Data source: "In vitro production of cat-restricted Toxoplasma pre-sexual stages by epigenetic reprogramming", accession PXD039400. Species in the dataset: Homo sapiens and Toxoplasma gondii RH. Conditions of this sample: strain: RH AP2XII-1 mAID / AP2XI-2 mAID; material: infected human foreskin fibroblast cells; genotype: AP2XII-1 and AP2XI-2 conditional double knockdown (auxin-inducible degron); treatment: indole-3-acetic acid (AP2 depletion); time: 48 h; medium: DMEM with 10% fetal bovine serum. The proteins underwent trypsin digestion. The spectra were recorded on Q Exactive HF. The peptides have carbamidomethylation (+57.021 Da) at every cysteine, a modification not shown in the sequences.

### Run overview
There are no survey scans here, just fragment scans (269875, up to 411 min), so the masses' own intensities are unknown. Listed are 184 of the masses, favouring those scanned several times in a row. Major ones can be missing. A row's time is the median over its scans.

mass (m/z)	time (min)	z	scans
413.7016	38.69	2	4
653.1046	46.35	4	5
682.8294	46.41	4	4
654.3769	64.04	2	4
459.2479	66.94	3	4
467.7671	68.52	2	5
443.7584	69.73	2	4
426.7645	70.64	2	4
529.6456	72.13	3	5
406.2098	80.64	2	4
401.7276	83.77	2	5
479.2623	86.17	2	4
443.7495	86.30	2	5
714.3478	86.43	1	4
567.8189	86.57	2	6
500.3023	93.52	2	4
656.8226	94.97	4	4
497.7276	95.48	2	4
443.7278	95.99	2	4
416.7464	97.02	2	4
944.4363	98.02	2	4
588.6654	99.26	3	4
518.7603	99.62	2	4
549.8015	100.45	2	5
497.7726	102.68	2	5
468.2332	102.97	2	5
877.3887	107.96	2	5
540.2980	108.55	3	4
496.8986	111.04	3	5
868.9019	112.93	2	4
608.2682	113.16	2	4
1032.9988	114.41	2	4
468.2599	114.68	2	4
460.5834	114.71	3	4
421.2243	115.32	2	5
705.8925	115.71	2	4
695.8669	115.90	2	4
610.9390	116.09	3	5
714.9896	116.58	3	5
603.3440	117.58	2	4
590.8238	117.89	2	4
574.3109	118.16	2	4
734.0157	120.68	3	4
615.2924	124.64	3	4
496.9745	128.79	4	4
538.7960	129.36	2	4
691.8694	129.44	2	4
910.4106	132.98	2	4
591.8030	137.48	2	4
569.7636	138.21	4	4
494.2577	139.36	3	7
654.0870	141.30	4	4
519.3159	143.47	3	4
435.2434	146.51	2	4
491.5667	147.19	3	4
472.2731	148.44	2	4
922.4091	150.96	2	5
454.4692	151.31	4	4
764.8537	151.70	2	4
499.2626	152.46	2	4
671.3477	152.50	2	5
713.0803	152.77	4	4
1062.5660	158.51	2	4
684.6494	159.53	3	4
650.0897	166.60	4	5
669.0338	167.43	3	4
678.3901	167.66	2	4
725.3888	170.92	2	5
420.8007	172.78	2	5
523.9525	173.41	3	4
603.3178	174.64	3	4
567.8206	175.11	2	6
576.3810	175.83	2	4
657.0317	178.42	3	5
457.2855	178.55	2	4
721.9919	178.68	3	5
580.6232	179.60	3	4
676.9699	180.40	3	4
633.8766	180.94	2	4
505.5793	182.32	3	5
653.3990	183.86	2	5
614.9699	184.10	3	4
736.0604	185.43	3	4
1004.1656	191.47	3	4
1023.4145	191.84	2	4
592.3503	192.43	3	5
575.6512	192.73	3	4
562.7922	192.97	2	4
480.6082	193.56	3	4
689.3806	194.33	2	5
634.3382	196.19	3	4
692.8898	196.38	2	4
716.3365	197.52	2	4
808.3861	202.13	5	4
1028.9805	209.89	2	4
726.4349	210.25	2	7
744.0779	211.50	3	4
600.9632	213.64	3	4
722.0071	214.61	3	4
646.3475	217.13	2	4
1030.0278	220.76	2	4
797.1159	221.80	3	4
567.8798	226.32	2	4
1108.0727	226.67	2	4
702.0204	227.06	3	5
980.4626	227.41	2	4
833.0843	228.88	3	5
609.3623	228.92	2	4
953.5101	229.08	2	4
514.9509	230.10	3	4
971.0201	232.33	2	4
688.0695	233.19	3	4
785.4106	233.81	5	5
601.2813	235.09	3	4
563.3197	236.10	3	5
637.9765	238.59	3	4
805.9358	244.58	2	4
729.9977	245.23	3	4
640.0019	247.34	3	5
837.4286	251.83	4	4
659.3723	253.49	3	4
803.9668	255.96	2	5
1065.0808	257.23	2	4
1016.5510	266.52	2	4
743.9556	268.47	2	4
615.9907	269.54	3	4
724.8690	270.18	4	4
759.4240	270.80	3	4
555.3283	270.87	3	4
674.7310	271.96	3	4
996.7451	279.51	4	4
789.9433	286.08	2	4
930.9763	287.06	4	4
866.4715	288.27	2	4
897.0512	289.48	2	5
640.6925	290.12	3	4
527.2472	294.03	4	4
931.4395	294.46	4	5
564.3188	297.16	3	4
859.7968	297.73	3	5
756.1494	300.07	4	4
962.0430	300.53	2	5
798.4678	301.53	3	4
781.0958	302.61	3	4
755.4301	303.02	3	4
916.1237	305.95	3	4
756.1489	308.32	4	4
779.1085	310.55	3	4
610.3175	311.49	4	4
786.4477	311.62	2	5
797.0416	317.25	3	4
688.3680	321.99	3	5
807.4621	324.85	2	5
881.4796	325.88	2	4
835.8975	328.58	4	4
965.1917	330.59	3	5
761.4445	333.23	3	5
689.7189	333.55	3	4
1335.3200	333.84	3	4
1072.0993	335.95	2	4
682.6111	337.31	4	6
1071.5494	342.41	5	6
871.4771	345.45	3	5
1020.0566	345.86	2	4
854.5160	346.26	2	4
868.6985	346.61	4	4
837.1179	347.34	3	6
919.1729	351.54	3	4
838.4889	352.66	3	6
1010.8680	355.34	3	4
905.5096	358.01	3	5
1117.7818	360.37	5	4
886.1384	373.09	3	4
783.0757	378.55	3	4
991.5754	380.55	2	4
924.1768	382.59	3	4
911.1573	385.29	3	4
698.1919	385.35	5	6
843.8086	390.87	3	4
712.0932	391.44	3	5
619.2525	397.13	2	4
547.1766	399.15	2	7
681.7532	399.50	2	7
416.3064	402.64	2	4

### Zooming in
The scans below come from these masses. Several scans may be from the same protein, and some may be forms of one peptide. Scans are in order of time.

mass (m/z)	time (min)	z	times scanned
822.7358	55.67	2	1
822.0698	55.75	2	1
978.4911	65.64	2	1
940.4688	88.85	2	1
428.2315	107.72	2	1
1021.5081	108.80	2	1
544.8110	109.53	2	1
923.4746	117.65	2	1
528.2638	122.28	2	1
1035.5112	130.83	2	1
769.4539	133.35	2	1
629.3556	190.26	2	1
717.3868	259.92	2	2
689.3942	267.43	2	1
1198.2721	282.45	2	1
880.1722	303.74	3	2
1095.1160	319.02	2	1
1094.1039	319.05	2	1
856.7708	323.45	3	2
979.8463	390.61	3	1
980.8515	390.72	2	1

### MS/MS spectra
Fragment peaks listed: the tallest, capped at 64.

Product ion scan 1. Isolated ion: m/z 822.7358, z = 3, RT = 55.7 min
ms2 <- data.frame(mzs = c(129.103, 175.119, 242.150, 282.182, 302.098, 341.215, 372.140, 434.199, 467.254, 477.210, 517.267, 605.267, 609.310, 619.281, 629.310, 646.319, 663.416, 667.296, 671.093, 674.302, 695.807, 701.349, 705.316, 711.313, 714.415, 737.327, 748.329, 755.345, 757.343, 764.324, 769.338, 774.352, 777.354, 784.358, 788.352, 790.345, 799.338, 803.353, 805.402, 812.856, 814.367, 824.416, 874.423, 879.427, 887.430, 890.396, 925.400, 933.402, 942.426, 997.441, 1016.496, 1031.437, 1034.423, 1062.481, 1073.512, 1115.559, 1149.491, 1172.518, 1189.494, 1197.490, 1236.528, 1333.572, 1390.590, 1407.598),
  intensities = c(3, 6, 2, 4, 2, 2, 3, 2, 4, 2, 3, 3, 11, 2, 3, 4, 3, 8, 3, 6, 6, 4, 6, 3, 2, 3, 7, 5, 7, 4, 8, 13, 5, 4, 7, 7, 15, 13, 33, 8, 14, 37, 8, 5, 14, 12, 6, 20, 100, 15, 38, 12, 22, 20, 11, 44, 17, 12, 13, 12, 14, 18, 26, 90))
Annotated peaks: y10 = 1062.481, y11 +S = 1149.491, y12 +S = 1236.528, y13 +P = 1333.572, y13(2+) = 667.296, y14 +G = 1390.590, y14(2+) = 695.807, y16(2+) +NA = 788.352, y20(2+) = 942.426, b3 +LPA = 282.182, y20-H2O(2+) = 933.402, y21-H2O(2+) = 997.441, PALGQ internal = 467.254
First choice: LPALGQPGGPNAGPSSGNSGREDEKA at M+3
How sure: 85%
Next best: LPALGQ[Deamidated]PGGPNAGPSSGNSGREDEKA at M+2 (5%)
Deamidation and a 13C precursor both add about 1 Da.
From: RNA pseudouridine synthase superfamily protein (TGRH88_018110, A0A7J6KCI1, Toxoplasma gondii)

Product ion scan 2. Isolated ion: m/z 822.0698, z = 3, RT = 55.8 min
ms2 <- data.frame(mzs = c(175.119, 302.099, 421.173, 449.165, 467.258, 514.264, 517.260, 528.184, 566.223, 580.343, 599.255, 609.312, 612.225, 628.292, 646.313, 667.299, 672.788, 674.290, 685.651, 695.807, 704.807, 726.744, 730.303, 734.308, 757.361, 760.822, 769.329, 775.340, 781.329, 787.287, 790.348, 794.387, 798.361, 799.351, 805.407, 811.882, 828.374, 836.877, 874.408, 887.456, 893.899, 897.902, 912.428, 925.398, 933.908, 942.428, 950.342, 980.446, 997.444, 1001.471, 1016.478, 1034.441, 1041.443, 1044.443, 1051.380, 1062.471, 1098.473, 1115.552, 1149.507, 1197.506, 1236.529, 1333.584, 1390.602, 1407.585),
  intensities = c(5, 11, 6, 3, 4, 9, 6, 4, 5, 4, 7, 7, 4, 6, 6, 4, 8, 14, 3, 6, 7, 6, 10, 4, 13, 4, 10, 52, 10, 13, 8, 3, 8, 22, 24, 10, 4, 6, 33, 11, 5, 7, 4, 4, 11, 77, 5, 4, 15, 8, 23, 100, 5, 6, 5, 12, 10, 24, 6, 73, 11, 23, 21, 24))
Annotated peaks: y10 = 1062.471, y11 +S = 1149.507, y12 +S = 1236.529, y13 +P = 1333.584, y13(2+) = 667.299, y14 +G = 1390.602, y14(2+) = 695.807, y17(2+) +PNA = 836.877, y19(2+) +GG = 893.899, y20(2+) +P = 942.428, b6 = 580.343, b22(2+) = 1001.471, y10-H2O = 1044.443, y17-NH3(2+) = 828.374, y20-NH3(2+) = 933.908, y21-H2O(2+) = 997.444, PALGQ internal = 467.258
First choice: LPALGQPGGPNAGPSSGNSGREDEKA at M+1
How sure: 90%
Next best: n/a
From: RNA pseudouridine synthase superfamily protein (TGRH88_018110, A0A7J6KCI1, Toxoplasma gondii)

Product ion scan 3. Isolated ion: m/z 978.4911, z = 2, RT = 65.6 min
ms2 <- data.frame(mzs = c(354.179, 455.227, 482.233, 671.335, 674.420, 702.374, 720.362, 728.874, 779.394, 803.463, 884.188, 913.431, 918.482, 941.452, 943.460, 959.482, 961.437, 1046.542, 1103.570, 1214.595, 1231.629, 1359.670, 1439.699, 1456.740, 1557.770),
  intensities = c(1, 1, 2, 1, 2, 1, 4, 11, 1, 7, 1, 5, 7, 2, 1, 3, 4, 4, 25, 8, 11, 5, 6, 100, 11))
Annotated peaks: y6 = 674.420, y7 +E = 803.463, y8 +D = 918.482, y9 +Q = 1046.542, y10 +G = 1103.570, y11 +Q = 1231.629, y13 +PQ = 1456.740, y13(2+) = 728.874, y14(2+) +T = 779.394, y11-NH3 = 1214.595, y13-NH3(2+) = 720.362, b6-H2O = 482.233, PQQ internal = 354.179, QTPQ internal = 455.227
First choice: GGVGQTPQQGQDESSVLLR
How sure: 99%
Next best: n/a
From: RNA pseudouridine synthase superfamily protein (TGRH88_018110, A0A7J6KCI1, Toxoplasma gondii)

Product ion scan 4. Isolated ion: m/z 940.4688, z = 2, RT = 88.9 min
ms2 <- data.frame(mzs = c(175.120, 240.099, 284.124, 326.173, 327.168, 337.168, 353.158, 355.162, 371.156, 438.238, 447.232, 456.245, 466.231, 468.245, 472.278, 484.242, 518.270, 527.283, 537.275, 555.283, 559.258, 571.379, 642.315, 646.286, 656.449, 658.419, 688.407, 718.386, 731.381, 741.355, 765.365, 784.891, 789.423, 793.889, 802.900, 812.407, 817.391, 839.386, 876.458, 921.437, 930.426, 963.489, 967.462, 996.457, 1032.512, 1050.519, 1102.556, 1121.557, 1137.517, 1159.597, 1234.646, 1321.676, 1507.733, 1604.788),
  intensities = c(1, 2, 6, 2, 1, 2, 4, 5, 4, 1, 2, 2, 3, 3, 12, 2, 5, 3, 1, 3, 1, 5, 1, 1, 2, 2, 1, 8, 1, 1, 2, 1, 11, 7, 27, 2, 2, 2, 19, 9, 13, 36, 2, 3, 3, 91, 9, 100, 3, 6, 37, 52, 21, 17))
Annotated peaks: y1 +R = 175.120, y5 = 447.232, y6 +A = 518.270, y8 +SL = 718.386, y9 +A = 789.423, y10 +S = 876.458, y11 +S = 963.489, y12 +S = 1050.519, y13 +A = 1121.557, y14 +L = 1234.646, y15 +S = 1321.676, y17 +GE = 1507.733, y18 +P = 1604.788, y18(2+) = 802.900, b6 = 559.258, b7 +S = 646.286, y12-H2O = 1032.512, y18-H2O(2+) = 793.889, b8-H2O = 741.355, PGE internal = 284.124, APGE internal = 355.162, PGES internal = 371.156, PGESL internal = 484.242, PGESLA internal = 555.283
First choice: FGAPGESLASSSASLASGGAR
How sure: 90%
Next best: n/a
From: RNA pseudouridine synthase superfamily protein (TGRH88_018110, A0A7J6KCI1, Toxoplasma gondii)

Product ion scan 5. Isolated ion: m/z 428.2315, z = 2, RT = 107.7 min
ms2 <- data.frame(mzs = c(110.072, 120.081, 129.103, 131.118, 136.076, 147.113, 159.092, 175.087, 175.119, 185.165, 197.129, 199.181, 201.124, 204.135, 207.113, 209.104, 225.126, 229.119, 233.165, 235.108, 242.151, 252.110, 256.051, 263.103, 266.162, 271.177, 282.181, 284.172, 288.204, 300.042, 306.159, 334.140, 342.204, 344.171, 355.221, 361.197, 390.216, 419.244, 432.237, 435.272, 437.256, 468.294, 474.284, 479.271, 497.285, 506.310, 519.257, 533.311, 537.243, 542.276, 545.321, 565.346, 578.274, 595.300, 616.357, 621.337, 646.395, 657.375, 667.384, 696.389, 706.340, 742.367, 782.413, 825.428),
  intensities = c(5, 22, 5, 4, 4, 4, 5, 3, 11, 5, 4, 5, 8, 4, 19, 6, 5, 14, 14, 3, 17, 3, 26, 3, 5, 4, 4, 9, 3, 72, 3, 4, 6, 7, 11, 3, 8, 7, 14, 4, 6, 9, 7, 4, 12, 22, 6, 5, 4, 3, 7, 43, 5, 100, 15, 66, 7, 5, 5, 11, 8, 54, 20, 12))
Annotated peaks: y1 +R = 175.119, y2 +M = 306.159, y6 = 742.367, b4 = 435.272, immonium H = 110.072
First choice: LHALDMR
How sure: 30%
Next best: n/a
From: RNA pseudouridine synthase superfamily protein (TGRH88_018110, A0A7J6KCI1, Toxoplasma gondii), if the peptide is right
Another precursor seems to contribute: LQIVEMPLAHK [z=3] - y1 = 147.113, b2 = 242.151, y2 = 284.172, y4 = 468.294, y5 = 565.346, y6 = 696.389, y7 = 825.428

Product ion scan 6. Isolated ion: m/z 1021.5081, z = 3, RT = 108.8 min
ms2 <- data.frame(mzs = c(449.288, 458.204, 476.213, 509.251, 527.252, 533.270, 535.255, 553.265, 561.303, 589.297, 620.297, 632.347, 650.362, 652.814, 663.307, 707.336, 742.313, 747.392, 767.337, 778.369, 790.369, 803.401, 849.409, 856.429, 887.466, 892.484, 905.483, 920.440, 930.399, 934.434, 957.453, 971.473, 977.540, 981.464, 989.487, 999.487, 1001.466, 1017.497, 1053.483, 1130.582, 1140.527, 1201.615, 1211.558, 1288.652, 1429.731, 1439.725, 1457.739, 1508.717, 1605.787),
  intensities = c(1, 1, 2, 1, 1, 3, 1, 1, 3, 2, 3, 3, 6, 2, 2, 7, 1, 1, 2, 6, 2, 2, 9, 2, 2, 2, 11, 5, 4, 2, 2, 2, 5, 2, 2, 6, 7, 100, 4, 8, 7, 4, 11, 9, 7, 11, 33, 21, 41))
Annotated peaks: y5 = 533.270, y6 +S = 620.297, y7 +S = 707.336, y8 +A = 778.369, y9 +A = 849.409, y10 +A = 920.440, y11 +P = 1017.497, y11(2+) = 509.251, y12 +L = 1130.582, y13 +A = 1201.615, y14 +S = 1288.652, y16 +GY = 1508.717, y17 +P = 1605.787, y17(2+) = 803.401, b4 = 449.288, b6 +SN = 650.362, b9 +PTG = 905.483, b15 = 1457.739, y11-H2O = 999.487, b6-H2O = 632.347, b9-H2O = 887.466, b15-H2O = 1439.725, PGYSA internal = 476.213, PPDGSV internal = 553.265, PGYSAL internal = 589.297
First choice: HLVVSNPTGPPDGSVPGYSALPAAASSPSSSR
How sure: 90%
Next best: n/a
From: RNA pseudouridine synthase superfamily protein (TGRH88_018110, A0A7J6KCI1, Toxoplasma gondii)

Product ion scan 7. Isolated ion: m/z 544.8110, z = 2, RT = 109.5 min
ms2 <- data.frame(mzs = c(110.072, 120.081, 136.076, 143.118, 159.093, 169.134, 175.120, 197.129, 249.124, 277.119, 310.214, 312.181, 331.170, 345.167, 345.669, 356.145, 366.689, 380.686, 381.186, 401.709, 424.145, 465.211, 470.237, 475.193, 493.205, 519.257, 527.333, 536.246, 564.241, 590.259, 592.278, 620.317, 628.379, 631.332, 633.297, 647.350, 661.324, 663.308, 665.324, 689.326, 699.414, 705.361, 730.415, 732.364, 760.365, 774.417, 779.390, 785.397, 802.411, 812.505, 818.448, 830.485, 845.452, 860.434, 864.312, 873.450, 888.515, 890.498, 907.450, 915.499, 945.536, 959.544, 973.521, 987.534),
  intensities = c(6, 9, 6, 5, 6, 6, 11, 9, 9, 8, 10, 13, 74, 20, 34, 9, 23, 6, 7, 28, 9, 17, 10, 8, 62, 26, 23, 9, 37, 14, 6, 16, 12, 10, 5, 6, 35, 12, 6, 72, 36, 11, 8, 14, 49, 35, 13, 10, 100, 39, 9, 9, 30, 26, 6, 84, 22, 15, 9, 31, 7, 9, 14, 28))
Annotated peaks: y1 +R = 175.120, y5 = 527.333, y6 +T = 628.379, y7 +A = 699.414, y8 +I = 812.505, b2 +FE = 277.119, a2 = 249.124, immonium F = 120.081
First choice: FEIATPALAR
How sure: 90%
Next best: n/a
From: RNA pseudouridine synthase superfamily protein (TGRH88_018110, A0A7J6KCI1, Toxoplasma gondii)

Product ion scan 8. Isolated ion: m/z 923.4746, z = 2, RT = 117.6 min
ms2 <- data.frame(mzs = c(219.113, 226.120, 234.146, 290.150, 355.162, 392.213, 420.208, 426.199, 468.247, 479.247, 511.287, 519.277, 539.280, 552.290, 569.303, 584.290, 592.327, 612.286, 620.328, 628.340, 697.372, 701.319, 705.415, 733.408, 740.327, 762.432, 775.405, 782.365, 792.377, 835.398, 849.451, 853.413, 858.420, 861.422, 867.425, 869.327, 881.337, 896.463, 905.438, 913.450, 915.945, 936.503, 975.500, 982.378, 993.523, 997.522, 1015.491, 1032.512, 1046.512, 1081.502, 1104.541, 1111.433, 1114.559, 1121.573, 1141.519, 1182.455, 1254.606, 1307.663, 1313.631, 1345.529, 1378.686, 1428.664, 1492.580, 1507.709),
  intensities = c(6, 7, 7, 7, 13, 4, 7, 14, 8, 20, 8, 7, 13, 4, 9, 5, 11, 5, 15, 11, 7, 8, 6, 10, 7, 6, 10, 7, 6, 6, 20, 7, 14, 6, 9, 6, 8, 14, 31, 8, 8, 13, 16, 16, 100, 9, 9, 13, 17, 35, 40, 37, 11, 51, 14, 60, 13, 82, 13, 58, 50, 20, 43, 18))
Annotated peaks: y2 +SK = 234.146, y4 +SA = 392.213, y5 +S = 479.247, y6 +L = 592.327, y7 +L = 705.415, y8 +G = 762.432, y9 +S = 849.451, y10 +S = 936.503, y11 +G = 993.523, y12 +Q = 1121.573, y13 +W = 1307.663, y14 +A = 1378.686, y15 +E = 1507.709, b4 = 468.247, b5 +A = 539.280, b7 +WQ = 853.413, b11 = 1141.519, b12 +L = 1254.606, y11-H2O = 975.500, y12-NH3 = 1104.541, y12-H2O(2+) = 552.290, y17-NH3(2+) = 858.420, b7-H2O = 835.398, a5 = 511.287, PQ internal = 226.120, PQE internal = 355.162, PQEA internal = 426.199
First choice: LPQEAWQGSSGLLSSASK
How sure: 99%
Next best: n/a
From: RNA pseudouridine synthase superfamily protein (TGRH88_018110, A0A7J6KCI1, Toxoplasma gondii)

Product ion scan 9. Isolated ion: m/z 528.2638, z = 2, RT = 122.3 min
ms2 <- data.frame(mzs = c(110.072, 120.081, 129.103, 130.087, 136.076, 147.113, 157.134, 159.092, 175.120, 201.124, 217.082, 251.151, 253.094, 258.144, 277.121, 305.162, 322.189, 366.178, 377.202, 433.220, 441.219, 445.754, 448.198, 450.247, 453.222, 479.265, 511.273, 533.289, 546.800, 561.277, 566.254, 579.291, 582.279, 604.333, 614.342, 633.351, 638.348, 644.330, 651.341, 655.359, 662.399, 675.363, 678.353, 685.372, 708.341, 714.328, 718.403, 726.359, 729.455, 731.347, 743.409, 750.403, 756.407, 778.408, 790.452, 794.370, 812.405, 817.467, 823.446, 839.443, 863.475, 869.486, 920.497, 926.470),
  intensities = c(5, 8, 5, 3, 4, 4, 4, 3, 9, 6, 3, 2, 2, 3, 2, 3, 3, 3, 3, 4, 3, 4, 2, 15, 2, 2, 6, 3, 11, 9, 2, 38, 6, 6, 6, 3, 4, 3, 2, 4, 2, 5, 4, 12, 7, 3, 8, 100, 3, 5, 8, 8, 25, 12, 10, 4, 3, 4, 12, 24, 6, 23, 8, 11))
Annotated peaks: y1 +R = 175.120, y2 +F = 322.189, y3 +Q = 450.247, y4 +E = 579.291, y5 +F = 726.359, y6 +I = 839.443, y7 +S = 926.470, b2 +ES = 217.082, y2-NH3 = 305.162, y3-NH3 = 433.220, y4-H2O = 561.277, SI internal = 201.124, FE internal = 277.121, immonium F = 120.081
First choice: ESIFEQFR
How sure: 99%
Next best: n/a
From: RNA pseudouridine synthase superfamily protein (TGRH88_018110, A0A7J6KCI1, Toxoplasma gondii)

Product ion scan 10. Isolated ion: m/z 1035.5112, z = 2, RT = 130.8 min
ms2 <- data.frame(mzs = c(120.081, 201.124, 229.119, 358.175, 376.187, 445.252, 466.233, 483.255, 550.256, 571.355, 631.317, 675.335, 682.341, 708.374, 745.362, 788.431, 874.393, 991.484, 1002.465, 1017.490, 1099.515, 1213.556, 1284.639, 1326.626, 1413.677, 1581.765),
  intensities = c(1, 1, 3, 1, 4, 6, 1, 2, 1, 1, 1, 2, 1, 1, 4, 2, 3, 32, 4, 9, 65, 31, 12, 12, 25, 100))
Annotated peaks: y4 = 445.252, y6 +AD = 631.317, y7 +N = 745.362, y8 +E = 874.393, y9 +Q = 1002.465, y10 +P = 1099.515, y10(2+) = 550.256, y11 +N = 1213.556, y13 +SL = 1413.677, y15 +PA = 1581.765, b2 +EV = 229.119, b3 +F = 376.187, b3-H2O = 358.175, a2 = 201.124, PASLN internal = 483.255, immonium F = 120.081
First choice: EVFLPASLNPQENADAQAR
How sure: 90%
Next best: n/a
From: RNA pseudouridine synthase superfamily protein (TGRH88_018110, A0A7J6KCI1, Toxoplasma gondii)

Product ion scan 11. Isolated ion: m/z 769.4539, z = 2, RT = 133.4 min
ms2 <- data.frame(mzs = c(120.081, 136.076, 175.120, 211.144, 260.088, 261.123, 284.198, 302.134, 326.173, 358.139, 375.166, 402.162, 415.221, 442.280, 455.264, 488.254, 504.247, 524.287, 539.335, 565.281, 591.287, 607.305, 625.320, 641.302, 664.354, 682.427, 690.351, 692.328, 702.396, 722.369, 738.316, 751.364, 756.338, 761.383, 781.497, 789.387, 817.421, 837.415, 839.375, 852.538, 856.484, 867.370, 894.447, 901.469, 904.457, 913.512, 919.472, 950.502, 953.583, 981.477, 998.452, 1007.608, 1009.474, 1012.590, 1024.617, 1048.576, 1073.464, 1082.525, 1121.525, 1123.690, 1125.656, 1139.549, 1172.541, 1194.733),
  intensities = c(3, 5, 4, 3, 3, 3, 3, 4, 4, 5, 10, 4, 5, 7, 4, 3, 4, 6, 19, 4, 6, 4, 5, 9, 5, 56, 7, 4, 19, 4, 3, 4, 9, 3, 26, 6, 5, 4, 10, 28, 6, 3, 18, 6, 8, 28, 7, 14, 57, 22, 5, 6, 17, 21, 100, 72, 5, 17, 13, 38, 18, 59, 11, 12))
Annotated peaks: y1 +R = 175.120, y6 = 682.427, y7 +V = 781.497, y8 +A = 852.538, y9 +T = 953.583, y10 +A = 1024.617, y11 +V = 1123.690, y12 +A = 1194.733, b4 = 415.221, b9 = 856.484, y4-NH3 = 455.264, y10-NH3 = 1007.608, b3-H2O = 326.173, TEA internal = 302.134
First choice: LTEAVATAVPLPTVR
How sure: 99%
Next best: n/a
From: RNA pseudouridine synthase superfamily protein (TGRH88_018110, A0A7J6KCI1, Toxoplasma gondii)

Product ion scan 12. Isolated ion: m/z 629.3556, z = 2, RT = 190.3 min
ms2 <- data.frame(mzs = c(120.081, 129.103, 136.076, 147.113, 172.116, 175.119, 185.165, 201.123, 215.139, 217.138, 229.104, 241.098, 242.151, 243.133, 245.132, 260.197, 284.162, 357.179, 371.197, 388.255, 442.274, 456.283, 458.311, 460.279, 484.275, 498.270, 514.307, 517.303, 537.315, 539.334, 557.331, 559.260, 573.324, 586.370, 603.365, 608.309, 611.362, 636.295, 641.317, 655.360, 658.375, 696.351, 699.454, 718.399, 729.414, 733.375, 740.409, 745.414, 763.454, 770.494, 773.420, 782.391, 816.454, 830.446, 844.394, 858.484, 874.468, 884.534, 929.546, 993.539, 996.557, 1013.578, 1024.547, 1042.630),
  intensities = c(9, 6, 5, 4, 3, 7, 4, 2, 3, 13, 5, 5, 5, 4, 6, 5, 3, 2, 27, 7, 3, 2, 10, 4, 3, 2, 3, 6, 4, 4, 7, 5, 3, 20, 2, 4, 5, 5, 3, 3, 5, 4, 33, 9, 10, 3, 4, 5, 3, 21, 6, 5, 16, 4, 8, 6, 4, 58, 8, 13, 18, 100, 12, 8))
Annotated peaks: y1 +R = 175.119, y4 +ALV = 458.311, y5 +Q = 586.370, y6 +L = 699.454, y7 +A = 770.494, y8 +N = 884.534, y9 +E = 1013.578, b2 +ML = 245.132, b5 +ENA = 559.260, y9-NH3 = 996.557, b7-H2O = 782.391, a2 = 217.138, LE-CO internal = 215.139, LQ internal = 242.151, LE internal = 243.133, LEN internal = 357.179
First choice: MLENALQALVR
How sure: 99%
Next best: n/a
From: RNA pseudouridine synthase superfamily protein (TGRH88_018110, A0A7J6KCI1, Toxoplasma gondii)

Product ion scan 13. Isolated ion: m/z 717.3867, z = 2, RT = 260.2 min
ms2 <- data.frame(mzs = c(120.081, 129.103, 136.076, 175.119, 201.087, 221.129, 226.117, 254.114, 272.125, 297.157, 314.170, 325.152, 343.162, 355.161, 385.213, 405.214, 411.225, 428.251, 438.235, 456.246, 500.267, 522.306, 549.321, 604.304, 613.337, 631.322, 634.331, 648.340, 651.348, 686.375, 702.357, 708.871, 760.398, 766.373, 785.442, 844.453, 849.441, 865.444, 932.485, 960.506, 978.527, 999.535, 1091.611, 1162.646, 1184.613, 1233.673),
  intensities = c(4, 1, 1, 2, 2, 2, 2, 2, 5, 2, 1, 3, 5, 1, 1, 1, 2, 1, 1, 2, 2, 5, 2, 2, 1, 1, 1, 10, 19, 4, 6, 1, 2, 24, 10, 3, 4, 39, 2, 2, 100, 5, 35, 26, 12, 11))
Annotated peaks: y1 +R = 175.119, y4 +FLS = 522.306, y5 +E = 651.348, y6 +D = 766.373, y7 +V = 865.444, y8 +L = 978.527, y9 +I = 1091.611, y10 +A = 1162.646, b2 +EA = 201.087, b3 +A = 272.125, b4 +A = 343.162, b5 +I = 456.246, b3-H2O = 254.114, b4-H2O = 325.152, b5-H2O = 438.235, a5 = 428.251, parent-NH3(2+) = 708.871, immonium F = 120.081
First choice: EAAAILVDEFLSR
How sure: 99%
Next best: n/a
From: RNA pseudouridine synthase superfamily protein (TGRH88_018110, A0A7J6KCI1, Toxoplasma gondii)

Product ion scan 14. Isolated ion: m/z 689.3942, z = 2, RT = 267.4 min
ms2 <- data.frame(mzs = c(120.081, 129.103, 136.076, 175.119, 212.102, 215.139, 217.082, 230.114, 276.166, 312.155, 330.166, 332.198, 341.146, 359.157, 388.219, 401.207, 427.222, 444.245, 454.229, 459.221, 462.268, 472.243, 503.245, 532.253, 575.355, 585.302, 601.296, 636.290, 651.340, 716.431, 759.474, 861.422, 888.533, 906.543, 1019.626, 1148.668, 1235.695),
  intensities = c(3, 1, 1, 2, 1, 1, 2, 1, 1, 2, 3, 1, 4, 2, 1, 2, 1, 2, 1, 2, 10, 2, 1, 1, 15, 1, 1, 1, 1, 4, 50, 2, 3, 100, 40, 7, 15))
Annotated peaks: y1 +R = 175.119, y2 +T = 276.166, y4 +SV = 462.268, y5 +L = 575.355, y7 +AL = 759.474, y8 +F = 906.543, y9 +L = 1019.626, y10 +E = 1148.668, y11 +S = 1235.695, b3 +AAS = 230.114, b4 +E = 359.157, b5 +L = 472.243, y8-H2O = 888.533, b3-H2O = 212.102, b4-H2O = 341.146, b5-H2O = 454.229, b6-H2O = 601.296, a5 = 444.245, SE internal = 217.082, SEL-H2O internal = 312.155, SEL internal = 330.166, LFA internal = 332.198, immonium F = 120.081
First choice: AASELFALLSVTR
How sure: 99%
Next best: n/a
From: RNA pseudouridine synthase superfamily protein (TGRH88_018110, A0A7J6KCI1, Toxoplasma gondii)

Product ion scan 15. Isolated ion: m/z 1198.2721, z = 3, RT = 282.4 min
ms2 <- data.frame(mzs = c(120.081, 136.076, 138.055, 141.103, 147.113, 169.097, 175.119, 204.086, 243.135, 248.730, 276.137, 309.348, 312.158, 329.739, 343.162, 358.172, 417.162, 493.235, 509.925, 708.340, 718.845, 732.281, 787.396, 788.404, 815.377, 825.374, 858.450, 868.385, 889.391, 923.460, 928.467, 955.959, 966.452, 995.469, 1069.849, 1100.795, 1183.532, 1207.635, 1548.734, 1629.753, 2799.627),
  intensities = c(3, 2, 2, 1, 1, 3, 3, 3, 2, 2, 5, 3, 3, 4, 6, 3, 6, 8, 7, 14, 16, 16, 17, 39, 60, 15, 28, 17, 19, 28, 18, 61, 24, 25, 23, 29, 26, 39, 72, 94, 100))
Annotated peaks: y1 +R = 175.119, y5 = 493.235, y9 = 889.391, y16 = 1629.753, y16(2+) = 815.377, y19(2+) +PAL = 955.959, b2 +QF = 276.137, b3-NH3 = 358.172, immonium F = 120.081
First choice: QFVLSQQSGGSTSFLLPALPSLSENLSGHDSSGSR at M+2
How sure: 60%
Next best: n/a
From: RNA pseudouridine synthase superfamily protein (TGRH88_018110, A0A7J6KCI1, Toxoplasma gondii), if the peptide is right

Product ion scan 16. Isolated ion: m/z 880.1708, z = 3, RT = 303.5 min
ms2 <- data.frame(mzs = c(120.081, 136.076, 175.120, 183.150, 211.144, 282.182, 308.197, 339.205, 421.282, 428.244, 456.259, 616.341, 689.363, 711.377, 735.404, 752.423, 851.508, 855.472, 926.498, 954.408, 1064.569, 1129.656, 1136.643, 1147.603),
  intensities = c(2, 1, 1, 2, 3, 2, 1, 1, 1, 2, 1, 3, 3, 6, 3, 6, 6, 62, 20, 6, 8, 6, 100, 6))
Annotated peaks: y1 +R = 175.120, y6 = 616.341, y9 +PAA = 855.472, y9(2+) = 428.244, y10 +A = 926.498, y12 +PL = 1136.643, b8 = 752.423, b9 +V = 851.508, b8-NH3 = 735.404, b12-H2O = 1064.569, PL-CO internal = 183.150, PL internal = 211.144, PLA internal = 282.182, PPL internal = 308.197, PPLL internal = 421.282
First choice: SGPLLQGVVGSSPPLLPLAPAALAAEGR
How sure: 90%
Next best: n/a
From: RNA pseudouridine synthase superfamily protein (TGRH88_018110, A0A7J6KCI1, Toxoplasma gondii)

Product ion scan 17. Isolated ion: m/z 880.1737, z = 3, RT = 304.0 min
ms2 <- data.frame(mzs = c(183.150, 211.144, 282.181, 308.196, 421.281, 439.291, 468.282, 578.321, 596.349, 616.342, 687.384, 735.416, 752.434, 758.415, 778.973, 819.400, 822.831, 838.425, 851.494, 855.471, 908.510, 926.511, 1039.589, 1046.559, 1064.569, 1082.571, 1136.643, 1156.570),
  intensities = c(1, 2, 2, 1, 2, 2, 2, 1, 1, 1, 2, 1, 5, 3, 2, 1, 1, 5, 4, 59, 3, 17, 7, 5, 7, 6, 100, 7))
Same precursor as scan 16. The peaks in common include scan 16's b8, b9, y6, y9, y10 and y12.
Annotated peaks: y6 = 616.342, y7 +A = 687.384, y8 +A = 758.415, y9 +P = 855.471, y10 +A = 926.511, y11 +L = 1039.589, y12 +P = 1136.643, y16(2+) = 778.973, b5 = 468.282, b6 +Q = 596.349, b8 +GV = 752.434, b9 +V = 851.494, b10 +G = 908.510, b12 +SS = 1082.571, b6-H2O = 578.321, b8-NH3 = 735.416, b12-H2O = 1064.569, PL-CO internal = 183.150, PL internal = 211.144, PLA internal = 282.181, PPL internal = 308.196, PPLL internal = 421.281
First choice: SGPLLQGVVGSSPPLLPLAPAALAAEGR
How sure: 90%
Next best: n/a
From: RNA pseudouridine synthase superfamily protein (TGRH88_018110, A0A7J6KCI1, Toxoplasma gondii)

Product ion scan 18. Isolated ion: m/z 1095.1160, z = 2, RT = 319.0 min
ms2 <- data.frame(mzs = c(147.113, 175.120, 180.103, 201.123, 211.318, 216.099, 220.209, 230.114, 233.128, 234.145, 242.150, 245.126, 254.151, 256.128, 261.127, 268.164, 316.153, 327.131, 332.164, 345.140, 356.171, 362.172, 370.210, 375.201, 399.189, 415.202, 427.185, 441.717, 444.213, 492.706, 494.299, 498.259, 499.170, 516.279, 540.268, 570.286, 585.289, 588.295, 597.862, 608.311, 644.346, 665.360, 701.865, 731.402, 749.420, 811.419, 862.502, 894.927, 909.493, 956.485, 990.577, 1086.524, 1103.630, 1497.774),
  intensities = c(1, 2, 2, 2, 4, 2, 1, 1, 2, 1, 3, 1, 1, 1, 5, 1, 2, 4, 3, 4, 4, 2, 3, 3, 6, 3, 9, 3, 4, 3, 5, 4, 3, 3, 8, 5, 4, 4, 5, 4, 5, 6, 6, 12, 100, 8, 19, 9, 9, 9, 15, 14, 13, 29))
Annotated peaks: y1 +K = 147.113, y2 +S = 234.145, y4 +FL = 494.299, y7 +PSA = 749.420, y8 +L = 862.502, y9 +Q = 990.577, y10 +I = 1103.630, b2 +QT = 230.114, b3 +D = 345.140, b4 +V = 444.213, y7-H2O = 731.402, b3-H2O = 327.131, b4-NH3 = 427.185, b5-NH3 = 540.268, b8-NH3 = 811.419, LS internal = 201.123, LQ internal = 242.150, PSA internal = 256.128, TDV internal = 316.153, LQQ internal = 370.210, PSAFL internal = 516.279
First choice: QTDVLSALQQIQLPSAFLSK at M+2
How sure: 98%
Next best: n/a
From: RNA pseudouridine synthase superfamily protein (TGRH88_018110, A0A7J6KCI1, Toxoplasma gondii)

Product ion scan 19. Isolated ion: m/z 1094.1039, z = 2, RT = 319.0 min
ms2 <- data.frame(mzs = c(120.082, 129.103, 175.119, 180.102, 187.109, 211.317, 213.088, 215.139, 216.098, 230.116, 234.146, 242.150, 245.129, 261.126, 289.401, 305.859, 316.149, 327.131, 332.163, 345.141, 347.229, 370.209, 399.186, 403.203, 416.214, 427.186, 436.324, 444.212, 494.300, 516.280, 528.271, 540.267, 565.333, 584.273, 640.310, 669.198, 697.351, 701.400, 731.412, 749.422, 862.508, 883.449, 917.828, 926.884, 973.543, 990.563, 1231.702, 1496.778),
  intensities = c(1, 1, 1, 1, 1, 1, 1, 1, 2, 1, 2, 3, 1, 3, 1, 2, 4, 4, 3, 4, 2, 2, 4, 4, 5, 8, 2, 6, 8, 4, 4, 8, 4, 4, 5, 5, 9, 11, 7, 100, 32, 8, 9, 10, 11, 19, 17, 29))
Annotated peaks: y2 +SK = 234.146, y3 +L = 347.229, y4 +F = 494.300, y5 +A = 565.333, y7 +PS = 749.422, y8 +L = 862.508, y9 +Q = 990.563, y11 +QI = 1231.702, b2 +QT = 230.116, b3 +D = 345.141, b4 +V = 444.212, y1-H2O = 129.103, y7-H2O = 731.412, y9-NH3 = 973.543, b2-NH3 = 213.088, b3-H2O = 327.131, b4-NH3 = 427.186, b5-NH3 = 540.267, b7-H2O = 697.351, a4 = 416.214, LQ internal = 242.150, TDV internal = 316.149, LQQ internal = 370.209, PSAFL internal = 516.280, immonium F = 120.082
First choice: QTDVLSALQQIQLPSAFLSK
How sure: 99%
Next best: n/a
From: RNA pseudouridine synthase superfamily protein (TGRH88_018110, A0A7J6KCI1, Toxoplasma gondii)

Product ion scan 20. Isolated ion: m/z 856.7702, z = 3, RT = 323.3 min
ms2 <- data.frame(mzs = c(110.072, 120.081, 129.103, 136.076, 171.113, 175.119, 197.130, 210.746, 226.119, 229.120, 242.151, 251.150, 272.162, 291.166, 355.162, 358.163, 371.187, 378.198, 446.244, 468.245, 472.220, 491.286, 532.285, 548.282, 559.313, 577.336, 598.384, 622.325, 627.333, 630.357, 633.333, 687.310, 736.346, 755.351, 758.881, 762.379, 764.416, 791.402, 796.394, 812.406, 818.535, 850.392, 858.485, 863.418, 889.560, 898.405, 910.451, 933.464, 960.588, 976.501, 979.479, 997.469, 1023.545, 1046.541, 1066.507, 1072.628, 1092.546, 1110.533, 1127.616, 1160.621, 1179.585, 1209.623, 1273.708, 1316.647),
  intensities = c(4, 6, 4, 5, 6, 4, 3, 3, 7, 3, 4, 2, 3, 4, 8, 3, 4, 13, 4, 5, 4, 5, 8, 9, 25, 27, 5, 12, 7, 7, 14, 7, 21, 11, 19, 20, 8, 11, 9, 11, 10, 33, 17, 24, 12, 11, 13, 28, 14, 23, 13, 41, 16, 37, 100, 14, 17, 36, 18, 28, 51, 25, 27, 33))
Annotated peaks: y3 +SGK = 291.166, y4 +S = 378.198, y5 +I = 491.286, y6 +M = 622.325, y9 +LED = 979.479, y10 +S = 1066.507, y11 +I = 1179.585, y12 +H = 1316.647, b2 +VA = 171.113, b3 +T = 272.162, b9 = 997.469, y1-H2O = 129.103, PQE internal = 355.162, LED internal = 358.163, PQEL internal = 468.245, immonium H = 110.072
First choice: VATPQELEEALAHISLEDMISSGK
How sure: 90%
Next best: n/a
From: RNA pseudouridine synthase superfamily protein (TGRH88_018110, A0A7J6KCI1, Toxoplasma gondii)

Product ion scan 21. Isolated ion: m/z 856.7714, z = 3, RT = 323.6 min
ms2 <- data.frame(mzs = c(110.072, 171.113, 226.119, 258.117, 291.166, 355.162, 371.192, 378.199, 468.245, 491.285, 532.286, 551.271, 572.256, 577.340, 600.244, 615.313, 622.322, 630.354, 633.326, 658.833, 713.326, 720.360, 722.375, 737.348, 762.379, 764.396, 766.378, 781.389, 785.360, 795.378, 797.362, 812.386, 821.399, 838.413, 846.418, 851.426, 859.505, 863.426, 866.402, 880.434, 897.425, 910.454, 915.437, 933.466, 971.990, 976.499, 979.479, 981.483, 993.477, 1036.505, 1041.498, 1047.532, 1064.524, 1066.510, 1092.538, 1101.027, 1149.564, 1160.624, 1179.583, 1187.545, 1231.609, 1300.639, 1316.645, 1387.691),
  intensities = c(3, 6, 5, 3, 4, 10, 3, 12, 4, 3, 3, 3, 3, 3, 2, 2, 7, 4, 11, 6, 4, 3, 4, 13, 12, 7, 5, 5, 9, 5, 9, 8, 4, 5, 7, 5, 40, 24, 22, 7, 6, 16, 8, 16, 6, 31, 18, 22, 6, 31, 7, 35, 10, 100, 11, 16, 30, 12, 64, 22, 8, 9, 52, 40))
The same precursor as scan 20 and at about the same time. Recurring here: that scan's y3, y4, y5, y6, y9, y10, y11 and y12.
Annotated peaks: y3 +SGK = 291.166, y4 +S = 378.199, y5 +I = 491.285, y6 +M = 622.322, y7 +D = 737.348, y8 +E = 866.402, y9 +L = 979.479, y10 +S = 1066.510, y11 +I = 1179.583, y12 +H = 1316.645, y12(2+) = 658.833, y13 +A = 1387.691, y17(2+) = 915.437, y18(2+) +L = 971.990, y19(2+) +E = 1036.505, y21(3+) +PQ = 766.378, b2 +VA = 171.113, b7-NH3 = 722.375, b8-NH3 = 851.426, PQ internal = 226.119, PQE internal = 355.162, QEL internal = 371.192, PQEL internal = 468.245, immonium H = 110.072
First choice: VATPQELEEALAHISLEDMISSGK
How sure: 99%
Next best: n/a
From: RNA pseudouridine synthase superfamily protein (TGRH88_018110, A0A7J6KCI1, Toxoplasma gondii)

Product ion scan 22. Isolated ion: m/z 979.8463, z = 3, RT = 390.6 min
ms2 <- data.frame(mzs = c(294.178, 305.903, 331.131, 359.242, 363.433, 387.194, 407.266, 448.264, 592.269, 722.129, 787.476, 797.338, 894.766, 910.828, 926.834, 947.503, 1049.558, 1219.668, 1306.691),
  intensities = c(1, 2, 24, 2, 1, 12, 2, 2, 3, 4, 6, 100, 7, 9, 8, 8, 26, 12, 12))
Annotated peaks: y3 +ALR = 359.242, y5(2+) +LD = 294.178, y7 +SL = 787.476, y9 +FD = 1049.558, y11 +GI = 1219.668, y12 +S = 1306.691, b9 = 947.503, PPVL internal = 407.266
First choice: QPPM[Oxidation]PPVLAPAPASNFSGIFDSLLDALR
How sure: 90%
Next best: n/a
From: RNA pseudouridine synthase superfamily protein (TGRH88_018110, A0A7J6KCI1, Toxoplasma gondii)

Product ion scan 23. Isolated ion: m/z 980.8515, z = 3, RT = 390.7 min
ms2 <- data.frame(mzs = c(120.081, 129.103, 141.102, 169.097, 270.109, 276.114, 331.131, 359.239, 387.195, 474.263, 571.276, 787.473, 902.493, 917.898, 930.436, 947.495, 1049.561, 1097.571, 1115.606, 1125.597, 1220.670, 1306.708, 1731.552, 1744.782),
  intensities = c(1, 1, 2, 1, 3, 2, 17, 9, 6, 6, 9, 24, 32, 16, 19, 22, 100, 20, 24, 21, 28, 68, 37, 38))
Annotated peaks: y3 +ALR = 359.239, y4 +D = 474.263, y7 +SLL = 787.473, y8 +D = 902.493, y9 +F = 1049.561, y12 +SGI = 1306.708, b9 = 947.495, b11 +PA = 1115.606, b11-H2O = 1097.571, AP-CO internal = 141.102, AP internal = 169.097, immonium F = 120.081
First choice: QPPM[Oxidation]PPVLAPAPASNFSGIFDSLLDALR at M+3
How sure: 85%
Next best: n/a
From: RNA pseudouridine synthase superfamily protein (TGRH88_018110, A0A7J6KCI1, Toxoplasma gondii)

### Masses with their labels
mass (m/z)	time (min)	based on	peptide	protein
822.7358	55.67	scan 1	LPALGQPGGPNAGPSSGNSGREDEKA at M+3	RNA pseudouridine synthase superfamily protein (A0A7J6KCI1)
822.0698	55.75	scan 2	LPALGQPGGPNAGPSSGNSGREDEKA at M+1	RNA pseudouridine synthase superfamily protein (A0A7J6KCI1)
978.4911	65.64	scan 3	GGVGQTPQQGQDESSVLLR	RNA pseudouridine synthase superfamily protein (A0A7J6KCI1)
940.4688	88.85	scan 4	FGAPGESLASSSASLASGGAR	RNA pseudouridine synthase superfamily protein (A0A7J6KCI1)
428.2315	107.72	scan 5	LHALDMR (only a guess)	RNA pseudouridine synthase superfamily protein (A0A7J6KCI1), if the peptide is right
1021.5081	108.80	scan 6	HLVVSNPTGPPDGSVPGYSALPAAASSPSSSR	RNA pseudouridine synthase superfamily protein (A0A7J6KCI1)
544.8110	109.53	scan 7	FEIATPALAR	RNA pseudouridine synthase superfamily protein (A0A7J6KCI1)
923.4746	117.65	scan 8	LPQEAWQGSSGLLSSASK	RNA pseudouridine synthase superfamily protein (A0A7J6KCI1)
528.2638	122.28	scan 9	ESIFEQFR	RNA pseudouridine synthase superfamily protein (A0A7J6KCI1)
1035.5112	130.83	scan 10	EVFLPASLNPQENADAQAR	RNA pseudouridine synthase superfamily protein (A0A7J6KCI1)
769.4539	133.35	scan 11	LTEAVATAVPLPTVR	RNA pseudouridine synthase superfamily protein (A0A7J6KCI1)
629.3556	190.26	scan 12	MLENALQALVR	RNA pseudouridine synthase superfamily protein (A0A7J6KCI1)
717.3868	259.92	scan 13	EAAAILVDEFLSR	RNA pseudouridine synthase superfamily protein (A0A7J6KCI1)
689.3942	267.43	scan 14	AASELFALLSVTR	RNA pseudouridine synthase superfamily protein (A0A7J6KCI1)
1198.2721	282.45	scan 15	QFVLSQQSGGSTSFLLPALPSLSENLSGHDSSGSR at M+2 (uncertain)	RNA pseudouridine synthase superfamily protein (A0A7J6KCI1), if the peptide is right
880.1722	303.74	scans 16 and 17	SGPLLQGVVGSSPPLLPLAPAALAAEGR	RNA pseudouridine synthase superfamily protein (A0A7J6KCI1)
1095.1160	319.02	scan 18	QTDVLSALQQIQLPSAFLSK at M+2	RNA pseudouridine synthase superfamily protein (A0A7J6KCI1)
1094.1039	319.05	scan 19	QTDVLSALQQIQLPSAFLSK	RNA pseudouridine synthase superfamily protein (A0A7J6KCI1)
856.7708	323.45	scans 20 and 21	VATPQELEEALAHISLEDMISSGK	RNA pseudouridine synthase superfamily protein (A0A7J6KCI1)
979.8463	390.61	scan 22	QPPM[Oxidation]PPVLAPAPASNFSGIFDSLLDALR	RNA pseudouridine synthase superfamily protein (A0A7J6KCI1)
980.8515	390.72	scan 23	QPPM[Oxidation]PPVLAPAPASNFSGIFDSLLDALR at M+3	RNA pseudouridine synthase superfamily protein (A0A7J6KCI1)

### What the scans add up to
- Scans 1, 2, 3, 4, 6, 7, 8, 9, 10, 11, 12, 13, 14, 16, 17, 18, 19, 20, 21, 22 and 23: 16 peptides of RNA pseudouridine synthase superfamily protein (TGRH88_018110, A0A7J6KCI1, Toxoplasma gondii). These scans cover residues 4039-4051, 4241-4253, 4397-4416, 4710-4733, 4783-4790, 5040-5099, 5235-5262, 5380-5394, 5421-5431, 5441-5459, 5600-5609, 6026-6044, 6074-6091, 6139-6159 and 6510-6535 of its 6535 residues. Scans 5 and 15 may belong here too.